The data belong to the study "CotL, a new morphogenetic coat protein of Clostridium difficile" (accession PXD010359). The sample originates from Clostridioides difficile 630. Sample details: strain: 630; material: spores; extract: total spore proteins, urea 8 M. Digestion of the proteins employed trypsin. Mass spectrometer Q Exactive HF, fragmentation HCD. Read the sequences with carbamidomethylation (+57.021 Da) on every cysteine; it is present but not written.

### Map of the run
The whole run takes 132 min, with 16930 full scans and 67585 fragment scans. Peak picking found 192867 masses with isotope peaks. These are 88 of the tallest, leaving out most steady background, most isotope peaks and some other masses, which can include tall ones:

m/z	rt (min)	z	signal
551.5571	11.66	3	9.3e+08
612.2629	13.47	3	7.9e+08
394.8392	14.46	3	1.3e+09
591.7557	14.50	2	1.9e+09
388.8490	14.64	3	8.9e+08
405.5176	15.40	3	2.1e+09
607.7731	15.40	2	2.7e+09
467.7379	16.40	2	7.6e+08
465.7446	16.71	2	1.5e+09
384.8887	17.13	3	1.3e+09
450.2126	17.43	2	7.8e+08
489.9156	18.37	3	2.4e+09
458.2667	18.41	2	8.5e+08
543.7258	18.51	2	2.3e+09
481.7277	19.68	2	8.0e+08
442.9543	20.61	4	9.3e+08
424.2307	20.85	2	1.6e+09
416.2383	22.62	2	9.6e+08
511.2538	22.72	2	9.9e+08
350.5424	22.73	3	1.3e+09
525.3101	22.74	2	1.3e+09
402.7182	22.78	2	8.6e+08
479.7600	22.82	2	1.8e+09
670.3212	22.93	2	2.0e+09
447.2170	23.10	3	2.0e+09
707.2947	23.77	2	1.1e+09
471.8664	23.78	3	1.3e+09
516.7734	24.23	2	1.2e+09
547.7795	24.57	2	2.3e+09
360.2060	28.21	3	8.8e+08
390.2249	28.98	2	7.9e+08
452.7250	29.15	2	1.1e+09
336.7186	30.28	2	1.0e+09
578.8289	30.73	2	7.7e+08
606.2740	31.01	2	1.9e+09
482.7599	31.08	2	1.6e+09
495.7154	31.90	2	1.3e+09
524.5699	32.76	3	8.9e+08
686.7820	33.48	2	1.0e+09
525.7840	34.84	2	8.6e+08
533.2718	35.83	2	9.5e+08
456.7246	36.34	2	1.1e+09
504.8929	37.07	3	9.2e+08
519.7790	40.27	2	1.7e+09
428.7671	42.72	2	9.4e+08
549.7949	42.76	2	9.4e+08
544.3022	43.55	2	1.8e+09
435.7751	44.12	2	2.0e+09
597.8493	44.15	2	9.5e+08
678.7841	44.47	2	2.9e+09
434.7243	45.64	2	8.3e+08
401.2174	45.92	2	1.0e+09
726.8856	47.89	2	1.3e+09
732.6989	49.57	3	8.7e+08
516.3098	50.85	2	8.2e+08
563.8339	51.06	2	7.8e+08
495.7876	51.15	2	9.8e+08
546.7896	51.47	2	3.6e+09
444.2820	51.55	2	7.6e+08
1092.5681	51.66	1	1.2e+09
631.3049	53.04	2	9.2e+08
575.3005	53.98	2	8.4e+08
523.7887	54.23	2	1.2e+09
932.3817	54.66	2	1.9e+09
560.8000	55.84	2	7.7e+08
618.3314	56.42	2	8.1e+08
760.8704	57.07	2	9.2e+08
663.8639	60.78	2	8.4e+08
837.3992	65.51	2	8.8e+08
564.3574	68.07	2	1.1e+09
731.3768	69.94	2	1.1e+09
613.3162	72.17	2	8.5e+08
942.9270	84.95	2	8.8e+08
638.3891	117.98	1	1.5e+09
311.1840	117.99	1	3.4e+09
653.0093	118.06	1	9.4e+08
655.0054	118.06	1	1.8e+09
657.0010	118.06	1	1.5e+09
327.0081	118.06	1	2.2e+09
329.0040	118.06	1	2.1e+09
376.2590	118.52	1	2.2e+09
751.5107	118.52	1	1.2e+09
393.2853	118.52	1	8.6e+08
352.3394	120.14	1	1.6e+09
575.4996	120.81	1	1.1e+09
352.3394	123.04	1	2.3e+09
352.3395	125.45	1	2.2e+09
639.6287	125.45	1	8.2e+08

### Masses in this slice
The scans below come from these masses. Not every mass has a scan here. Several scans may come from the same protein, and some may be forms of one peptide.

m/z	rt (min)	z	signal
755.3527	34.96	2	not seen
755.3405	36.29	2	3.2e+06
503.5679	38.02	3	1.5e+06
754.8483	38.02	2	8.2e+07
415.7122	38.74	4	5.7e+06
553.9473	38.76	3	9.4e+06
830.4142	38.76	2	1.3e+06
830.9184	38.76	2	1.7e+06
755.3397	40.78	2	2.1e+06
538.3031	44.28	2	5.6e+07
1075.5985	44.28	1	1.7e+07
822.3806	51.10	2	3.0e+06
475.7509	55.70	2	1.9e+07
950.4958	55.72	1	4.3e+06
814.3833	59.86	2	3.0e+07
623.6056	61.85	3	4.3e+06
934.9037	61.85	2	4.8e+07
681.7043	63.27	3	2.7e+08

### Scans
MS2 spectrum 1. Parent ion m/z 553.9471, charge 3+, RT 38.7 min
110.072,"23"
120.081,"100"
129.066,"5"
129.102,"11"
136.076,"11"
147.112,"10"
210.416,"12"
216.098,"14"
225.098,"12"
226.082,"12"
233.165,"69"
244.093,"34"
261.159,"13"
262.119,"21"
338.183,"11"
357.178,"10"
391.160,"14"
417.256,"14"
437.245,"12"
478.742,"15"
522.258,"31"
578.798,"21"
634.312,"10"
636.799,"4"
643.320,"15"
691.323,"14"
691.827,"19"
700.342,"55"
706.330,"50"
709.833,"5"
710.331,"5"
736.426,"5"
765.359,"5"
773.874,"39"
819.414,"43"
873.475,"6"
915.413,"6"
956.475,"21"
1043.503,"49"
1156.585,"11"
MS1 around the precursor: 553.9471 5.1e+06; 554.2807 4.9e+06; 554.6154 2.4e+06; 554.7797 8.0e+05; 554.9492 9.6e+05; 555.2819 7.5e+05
Peptide: IFNEISHICENRK
Probability: 99%
Other candidates: none in contention
Protein: N-carbamoyl-L-amino acid hydrolase (CD630_20270, Q187Z4)
Annotated peaks: 110.072 Imm-H | 120.081 Imm-F | 129.102 y1-H2O | 147.112 y1 | 216.098 NE-CO internal | 225.098 SH internal | 226.082 NE-H2O internal | 233.165 a2 | 244.093 NE internal | 261.159 b2 | 262.119 FN internal | 338.183 ISH internal | 357.178 NEI internal | 391.160 FNE internal | 417.256 y3 | 478.742 y7^2 | 522.258 y8^2 | 578.798 y9^2 | 634.312 y10-H2O^2 | 643.320 y10^2 | 691.827 y11-NH3^2 | 700.342 y11^2 | 706.330 y5 | 765.359 y12-NH3^2 | 773.874 y12^2 | 819.414 y6 | 956.475 y7 | 1043.503 y8 | 1156.585 y9

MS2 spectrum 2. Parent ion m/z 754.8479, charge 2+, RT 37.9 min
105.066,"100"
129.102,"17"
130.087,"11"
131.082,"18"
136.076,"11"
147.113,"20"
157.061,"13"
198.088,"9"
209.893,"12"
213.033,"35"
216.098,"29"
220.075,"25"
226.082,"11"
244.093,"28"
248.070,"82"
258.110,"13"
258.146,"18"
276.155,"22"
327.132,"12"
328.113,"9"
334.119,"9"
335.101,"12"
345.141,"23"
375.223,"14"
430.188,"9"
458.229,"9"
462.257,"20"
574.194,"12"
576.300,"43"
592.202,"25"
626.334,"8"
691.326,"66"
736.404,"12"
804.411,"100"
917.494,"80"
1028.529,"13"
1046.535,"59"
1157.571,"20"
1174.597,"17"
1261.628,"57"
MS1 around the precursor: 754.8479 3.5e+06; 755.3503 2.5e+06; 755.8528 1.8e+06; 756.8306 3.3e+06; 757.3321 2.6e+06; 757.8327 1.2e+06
Peptide: SCSQEILDNSVEK
Probability: 99%
Other candidates: none in contention
Protein: N-carbamoyl-L-amino acid hydrolase (CD630_20270, Q187Z4)
Annotated peaks: 129.102 y1-H2O | 130.087 y1-NH3 | 147.113 y1 | 198.088 SQ-H2O internal | 216.098 SQ internal | 220.075 a2 | 248.070 b2 | 258.110 QE internal | 258.146 y2-H2O | 276.155 y2 | 327.132 SQE-H2O internal | 335.101 b3 | 345.141 SQE internal | 375.223 y3 | 458.229 SQEI internal | 462.257 y4 | 574.194 b5-H2O | 576.300 y5 | 592.202 b5 | 691.326 y6 | 804.411 y7 | 917.494 y8 | 1028.529 y9-H2O | 1046.535 y9 | 1157.571 y10-NH3 | 1174.597 y10 | 1261.628 y11

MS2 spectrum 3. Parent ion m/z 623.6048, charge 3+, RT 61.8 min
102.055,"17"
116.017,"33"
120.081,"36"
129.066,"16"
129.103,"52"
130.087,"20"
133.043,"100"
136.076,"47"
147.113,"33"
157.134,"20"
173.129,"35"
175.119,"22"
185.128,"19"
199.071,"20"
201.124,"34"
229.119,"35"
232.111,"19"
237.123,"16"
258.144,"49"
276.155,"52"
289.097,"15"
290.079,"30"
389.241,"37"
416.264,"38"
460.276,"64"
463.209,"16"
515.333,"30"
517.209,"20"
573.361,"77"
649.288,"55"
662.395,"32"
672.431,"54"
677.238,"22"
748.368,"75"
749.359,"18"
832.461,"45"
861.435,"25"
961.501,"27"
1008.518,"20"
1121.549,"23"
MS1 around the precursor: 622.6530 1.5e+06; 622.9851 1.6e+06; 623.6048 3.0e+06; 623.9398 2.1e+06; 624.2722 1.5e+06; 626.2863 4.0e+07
Peptide: LDAGCCACECVLAIEK
Probability: 99%
Other candidates: none in contention
Protein: N-carbamoyl-L-amino acid hydrolase (CD630_20270, Q187Z4)
Annotated peaks: 102.055 Imm-E | 129.066 AG internal | 129.103 y1-H2O | 130.087 y1-NH3 | 133.043 Imm-C(cam) | 147.113 y1 | 157.134 LA-CO internal | 185.128 LA internal | 201.124 a2 | 229.119 b2 | 258.144 y2-H2O | 276.155 y2 | 289.097 AGC internal | 290.079 CE internal | 389.241 y3 | 460.276 y4 | 517.209 b5 | 573.361 y5 | 672.431 y6 | 677.238 b6 | 832.461 y7 | 961.501 y8

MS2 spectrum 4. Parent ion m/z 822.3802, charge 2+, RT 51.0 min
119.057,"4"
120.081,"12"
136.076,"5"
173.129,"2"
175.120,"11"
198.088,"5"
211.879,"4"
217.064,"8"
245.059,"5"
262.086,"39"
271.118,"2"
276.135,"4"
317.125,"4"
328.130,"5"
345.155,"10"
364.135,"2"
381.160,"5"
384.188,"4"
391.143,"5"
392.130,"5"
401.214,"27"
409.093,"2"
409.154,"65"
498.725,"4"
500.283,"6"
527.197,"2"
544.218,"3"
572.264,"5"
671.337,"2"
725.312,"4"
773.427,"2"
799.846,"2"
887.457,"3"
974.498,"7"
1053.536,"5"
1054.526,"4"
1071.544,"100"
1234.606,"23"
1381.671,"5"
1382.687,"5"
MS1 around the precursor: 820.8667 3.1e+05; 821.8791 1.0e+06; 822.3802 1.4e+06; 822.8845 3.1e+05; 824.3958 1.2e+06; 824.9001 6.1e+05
Peptide: M[+15.9949]NFYPSSSNVVPER at M+1
Probability: 99%
Other candidates: none in contention
Protein: N-carbamoyl-L-amino acid hydrolase (CD630_20270, Q187Z4)
Annotated peaks: 120.081 Imm-F | 136.076 Imm-Y | 175.120 y1 | 198.088 b2-CH4SO | 245.059 b2-NH3 | 262.086 b2 | 345.155 b3-CH4SO | 381.160 a3 | 384.188 y3-NH3 | 391.143 b3-H2O | 392.130 b3-NH3 | 401.214 y3 | 409.154 b3 | 500.283 y4 | 572.264 PSSSNV internal | 887.457 y8 | 974.498 y9 | 1053.536 y10-H2O | 1054.526 y10-NH3 | 1071.544 y10 | 1234.606 y11 | 1381.671 y12

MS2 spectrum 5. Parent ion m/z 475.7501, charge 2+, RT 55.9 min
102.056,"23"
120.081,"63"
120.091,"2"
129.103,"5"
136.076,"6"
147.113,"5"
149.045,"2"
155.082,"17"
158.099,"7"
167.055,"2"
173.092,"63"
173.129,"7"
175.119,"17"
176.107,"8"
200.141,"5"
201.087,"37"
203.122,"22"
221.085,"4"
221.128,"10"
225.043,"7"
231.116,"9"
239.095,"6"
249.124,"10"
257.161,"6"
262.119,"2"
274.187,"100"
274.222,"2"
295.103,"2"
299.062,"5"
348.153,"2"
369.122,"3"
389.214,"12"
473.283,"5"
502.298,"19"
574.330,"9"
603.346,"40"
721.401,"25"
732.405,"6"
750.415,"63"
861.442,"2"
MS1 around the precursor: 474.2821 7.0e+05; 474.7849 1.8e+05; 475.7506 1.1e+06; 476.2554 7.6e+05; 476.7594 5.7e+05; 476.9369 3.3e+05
Peptide: AEFTLDVR
Probability: 99%
Other candidates: none in contention
Protein: N-carbamoyl-L-amino acid hydrolase (CD630_20270, Q187Z4)
Annotated peaks: 102.056 Imm-E | 120.081 Imm-F | 173.092 a2 | 175.119 y1 | 201.087 b2 | 221.128 FT-CO internal | 249.124 FT internal | 257.161 y2-NH3 | 274.187 y2 | 348.153 b3 | 389.214 y3 | 502.298 y4 | 603.346 y5 | 732.405 y6-H2O | 750.415 y6 | 861.442 y7-H2O

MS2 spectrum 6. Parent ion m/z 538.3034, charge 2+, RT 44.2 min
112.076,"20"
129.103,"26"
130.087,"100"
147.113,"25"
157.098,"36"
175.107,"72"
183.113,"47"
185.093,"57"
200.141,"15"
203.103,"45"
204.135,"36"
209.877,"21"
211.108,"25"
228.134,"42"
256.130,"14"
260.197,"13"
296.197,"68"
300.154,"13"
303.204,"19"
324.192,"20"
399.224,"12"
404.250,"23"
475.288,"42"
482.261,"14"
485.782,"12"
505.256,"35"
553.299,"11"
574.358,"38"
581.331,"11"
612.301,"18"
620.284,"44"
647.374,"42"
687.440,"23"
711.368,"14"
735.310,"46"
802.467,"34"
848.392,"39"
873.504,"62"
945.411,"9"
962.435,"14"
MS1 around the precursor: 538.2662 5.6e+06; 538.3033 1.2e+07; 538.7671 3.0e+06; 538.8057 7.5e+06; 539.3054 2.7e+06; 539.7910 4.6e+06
Peptide: TTADLVATVGK
Probability: 99%
Other candidates: none in contention
Protein: N-carbamoyl-L-amino acid hydrolase (CD630_20270, Q187Z4)
Annotated peaks: 129.103 y1-H2O | 130.087 y1-NH3 | 147.113 y1 | 157.098 VG internal | 175.107 a2 | 185.093 b2-H2O | 203.103 b2 | 204.135 y2 | 256.130 b3-H2O | 300.154 ADL internal | 303.204 y3 | 399.224 ADLV internal | 404.250 y4 | 475.288 y5 | 574.358 y6 | 687.440 y7 | 802.467 y8 | 873.504 y9

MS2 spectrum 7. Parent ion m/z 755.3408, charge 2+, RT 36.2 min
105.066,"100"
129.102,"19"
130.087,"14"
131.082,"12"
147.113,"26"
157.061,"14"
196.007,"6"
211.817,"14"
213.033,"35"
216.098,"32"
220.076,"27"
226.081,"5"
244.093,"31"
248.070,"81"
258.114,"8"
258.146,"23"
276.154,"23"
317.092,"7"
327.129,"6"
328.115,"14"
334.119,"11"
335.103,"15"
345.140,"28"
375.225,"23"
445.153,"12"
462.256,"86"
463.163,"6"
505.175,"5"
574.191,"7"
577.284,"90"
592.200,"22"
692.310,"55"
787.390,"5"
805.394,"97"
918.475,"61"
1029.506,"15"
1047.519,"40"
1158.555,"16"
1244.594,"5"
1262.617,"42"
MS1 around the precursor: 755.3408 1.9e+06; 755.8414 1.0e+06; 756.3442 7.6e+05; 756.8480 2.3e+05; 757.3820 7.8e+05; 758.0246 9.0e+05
Compared with scan 2, the neutral mass is about 0.99 Da heavier. Recurring here: scan 2's b2, b3, b5, y1, y2, y3 and y4. Shifted by that mass: that scan's y5 to 577.284, y6 to 692.310, y7 to 805.394, y8 to 918.475, y9 to 1047.519.
Peptide: SCSQEILDN[+0.9840]SVEK
Probability: 99%
Other candidates: none in contention
Protein: N-carbamoyl-L-amino acid hydrolase (CD630_20270, Q187Z4)
Annotated peaks: 129.102 y1-H2O | 130.087 y1-NH3 | 147.113 y1 | 216.098 SQ internal | 220.076 a2 | 248.070 b2 | 258.146 y2-H2O | 276.154 y2 | 317.092 b3-H2O | 327.129 SQE-H2O internal | 335.103 b3 | 345.140 SQE internal | 375.225 y3 | 445.153 b4-H2O | 462.256 y4 | 463.163 b4 | 505.175 CSQE internal | 574.191 b5-H2O | 577.284 y5 | 592.200 b5 | 692.310 y6 | 787.390 y7-H2O | 805.394 y7 | 918.475 y8 | 1029.506 y9-H2O | 1047.519 y9 | 1158.555 y10-NH3 | 1244.594 y11-H2O | 1262.617 y11

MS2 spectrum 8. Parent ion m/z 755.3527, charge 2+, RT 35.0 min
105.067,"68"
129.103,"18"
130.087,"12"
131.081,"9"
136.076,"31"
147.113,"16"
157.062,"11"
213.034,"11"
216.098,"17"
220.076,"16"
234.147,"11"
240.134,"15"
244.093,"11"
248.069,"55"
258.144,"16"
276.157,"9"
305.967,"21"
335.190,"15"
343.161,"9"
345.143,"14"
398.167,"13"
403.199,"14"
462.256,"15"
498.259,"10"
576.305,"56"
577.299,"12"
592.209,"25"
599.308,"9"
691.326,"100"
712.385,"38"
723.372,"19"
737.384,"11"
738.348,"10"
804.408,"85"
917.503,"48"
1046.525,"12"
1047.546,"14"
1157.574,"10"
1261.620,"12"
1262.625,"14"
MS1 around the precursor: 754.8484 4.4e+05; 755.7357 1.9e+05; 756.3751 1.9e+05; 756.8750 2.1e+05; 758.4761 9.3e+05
Peptide: SCSQEILDNSVEK at M+1
Probability: 99%
Other candidates: none in contention
Protein: N-carbamoyl-L-amino acid hydrolase (CD630_20270, Q187Z4)
Annotated peaks: 129.103 y1-H2O | 130.087 y1-NH3 | 147.113 y1 | 216.098 SQ internal | 220.076 a2 | 248.069 b2 | 258.144 y2-H2O | 276.157 y2 | 343.161 LDN internal | 345.143 SQE internal | 462.256 y4 | 576.305 y5 | 592.209 b5 | 691.326 y6 | 804.408 y7 | 917.503 y8 | 1046.525 y9 | 1157.574 y10-NH3 | 1261.620 y11 | 1262.625 y11 iso1

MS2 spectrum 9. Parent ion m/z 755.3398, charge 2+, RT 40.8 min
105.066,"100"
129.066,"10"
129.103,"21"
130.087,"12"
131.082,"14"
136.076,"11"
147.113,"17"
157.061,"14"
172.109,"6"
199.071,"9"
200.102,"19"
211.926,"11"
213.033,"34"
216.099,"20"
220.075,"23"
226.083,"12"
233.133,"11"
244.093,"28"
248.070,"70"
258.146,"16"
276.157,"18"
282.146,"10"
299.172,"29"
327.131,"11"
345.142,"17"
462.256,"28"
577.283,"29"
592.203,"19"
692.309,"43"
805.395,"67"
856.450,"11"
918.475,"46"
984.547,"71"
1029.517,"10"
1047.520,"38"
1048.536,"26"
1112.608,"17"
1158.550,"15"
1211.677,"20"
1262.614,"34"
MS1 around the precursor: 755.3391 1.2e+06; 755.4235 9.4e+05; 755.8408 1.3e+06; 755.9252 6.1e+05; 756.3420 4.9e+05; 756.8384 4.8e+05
Same precursor as scan 7, but 5 min later. The peaks in common include scan 7's y2, y4, y5, y6, y7, y8, y9 and y11.
Peptide: SCSQEILDN[+0.9840]SVEK
Probability: 99%
Other candidates: none in contention
Protein: N-carbamoyl-L-amino acid hydrolase (CD630_20270, Q187Z4)
Annotated peaks: 129.103 y1-H2O | 130.087 y1-NH3 | 147.113 y1 | 216.099 SQ internal | 220.075 a2 | 248.070 b2 | 258.146 y2-H2O | 276.157 y2 | 327.131 SQE-H2O internal | 345.142 SQE internal | 462.256 y4 | 577.283 y5 | 592.203 b5 | 692.309 y6 | 805.395 y7 | 918.475 y8 | 1029.517 y9-H2O | 1047.520 y9 | 1158.550 y10-NH3 | 1262.614 y11

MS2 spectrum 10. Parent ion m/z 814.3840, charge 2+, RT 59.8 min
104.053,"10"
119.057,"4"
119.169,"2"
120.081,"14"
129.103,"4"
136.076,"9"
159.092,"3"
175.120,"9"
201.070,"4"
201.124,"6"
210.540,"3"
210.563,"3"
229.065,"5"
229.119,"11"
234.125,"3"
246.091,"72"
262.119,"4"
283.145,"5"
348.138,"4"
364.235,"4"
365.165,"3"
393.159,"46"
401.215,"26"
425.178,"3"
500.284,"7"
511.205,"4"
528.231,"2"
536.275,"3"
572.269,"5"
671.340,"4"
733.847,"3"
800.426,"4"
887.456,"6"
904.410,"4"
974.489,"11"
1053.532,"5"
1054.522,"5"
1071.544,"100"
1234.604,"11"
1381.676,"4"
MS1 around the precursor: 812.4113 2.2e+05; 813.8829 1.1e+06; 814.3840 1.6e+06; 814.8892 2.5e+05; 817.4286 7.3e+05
Peptide: MNFYPSSSNVVPER at M+1
Probability: 99%
Other candidates: none in contention
Protein: N-carbamoyl-L-amino acid hydrolase (CD630_20270, Q187Z4)
Annotated peaks: 104.053 Imm-M | 120.081 Imm-F | 136.076 Imm-Y | 175.120 y1 | 229.065 b2-NH3 | 234.125 NF-CO internal | 246.091 b2 | 262.119 NF internal | 365.165 a3 | 393.159 b3 | 401.215 y3 | 500.284 y4 | 536.275 y10^2 | 572.269 PSSSNV internal | 800.426 y7 | 887.456 y8 | 974.489 y9 | 1053.532 y10-H2O | 1054.522 y10-NH3 | 1071.544 y10 | 1234.604 y11 | 1381.676 y12

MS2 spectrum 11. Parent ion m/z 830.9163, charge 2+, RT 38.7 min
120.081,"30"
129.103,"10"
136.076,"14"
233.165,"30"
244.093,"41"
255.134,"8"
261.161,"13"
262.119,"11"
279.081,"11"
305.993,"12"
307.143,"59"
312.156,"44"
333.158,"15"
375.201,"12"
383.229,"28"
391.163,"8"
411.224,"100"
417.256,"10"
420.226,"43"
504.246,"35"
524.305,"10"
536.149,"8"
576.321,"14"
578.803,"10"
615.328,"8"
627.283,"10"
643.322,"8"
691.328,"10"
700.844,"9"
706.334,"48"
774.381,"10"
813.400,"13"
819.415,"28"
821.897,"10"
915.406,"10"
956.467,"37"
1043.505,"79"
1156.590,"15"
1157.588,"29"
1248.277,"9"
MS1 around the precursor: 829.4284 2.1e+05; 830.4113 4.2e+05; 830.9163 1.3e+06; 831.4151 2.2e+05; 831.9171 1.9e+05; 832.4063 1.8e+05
Peptide: IFNEISHICENRK at M+1
Probability: 99%
Other candidates: none in contention
Protein: N-carbamoyl-L-amino acid hydrolase (CD630_20270, Q187Z4)
Annotated peaks: 120.081 Imm-F | 129.103 y1-H2O | 233.165 a2 | 244.093 NE internal | 261.161 b2 | 262.119 FN internal | 375.201 b3 | 391.163 FNE internal | 417.256 y3 | 504.246 b4 | 578.803 y9^2 | 643.322 y10^2 | 691.328 y11-H2O^2 | 706.334 y5 | 819.415 y6 | 821.897 precursor-NH3^2 | 956.467 y7 | 1043.505 y8 | 1156.590 y9 | 1157.588 y9 iso1

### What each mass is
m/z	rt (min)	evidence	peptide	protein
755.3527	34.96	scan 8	SCSQEILDNSVEK at M+1	N-carbamoyl-L-amino acid hydrolase (Q187Z4)
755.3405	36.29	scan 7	SCSQEILDN[+0.9840]SVEK	N-carbamoyl-L-amino acid hydrolase (Q187Z4)
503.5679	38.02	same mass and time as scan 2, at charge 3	SCSQEILDNSVEK	N-carbamoyl-L-amino acid hydrolase (Q187Z4)
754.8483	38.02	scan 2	SCSQEILDNSVEK	N-carbamoyl-L-amino acid hydrolase (Q187Z4)
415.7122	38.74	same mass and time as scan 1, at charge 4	IFNEISHICENRK	N-carbamoyl-L-amino acid hydrolase (Q187Z4)
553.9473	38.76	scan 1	IFNEISHICENRK	N-carbamoyl-L-amino acid hydrolase (Q187Z4)
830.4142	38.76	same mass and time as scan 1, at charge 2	IFNEISHICENRK	N-carbamoyl-L-amino acid hydrolase (Q187Z4)
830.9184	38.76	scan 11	IFNEISHICENRK at M+1	N-carbamoyl-L-amino acid hydrolase (Q187Z4)
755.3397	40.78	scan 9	SCSQEILDN[+0.9840]SVEK	N-carbamoyl-L-amino acid hydrolase (Q187Z4)
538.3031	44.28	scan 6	TTADLVATVGK	N-carbamoyl-L-amino acid hydrolase (Q187Z4)
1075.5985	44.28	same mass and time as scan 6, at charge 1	TTADLVATVGK	N-carbamoyl-L-amino acid hydrolase (Q187Z4)
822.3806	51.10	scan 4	M[+15.9949]NFYPSSSNVVPER at M+1	N-carbamoyl-L-amino acid hydrolase (Q187Z4)
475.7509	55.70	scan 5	AEFTLDVR	N-carbamoyl-L-amino acid hydrolase (Q187Z4)
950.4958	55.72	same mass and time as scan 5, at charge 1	AEFTLDVR	N-carbamoyl-L-amino acid hydrolase (Q187Z4)
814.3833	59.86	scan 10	MNFYPSSSNVVPER at M+1	N-carbamoyl-L-amino acid hydrolase (Q187Z4)
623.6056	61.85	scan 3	LDAGCCACECVLAIEK	N-carbamoyl-L-amino acid hydrolase (Q187Z4)
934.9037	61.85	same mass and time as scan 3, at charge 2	LDAGCCACECVLAIEK	N-carbamoyl-L-amino acid hydrolase (Q187Z4)
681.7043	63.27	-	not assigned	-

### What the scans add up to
- Scans 1, 2, 3, 4, 5, 6, 7, 8, 9, 10 and 11: 6 peptides of N-carbamoyl-L-amino acid hydrolase (CD630_20270, Q187Z4). These scans cover residues 232-247 and 251-309 of its 405 residues.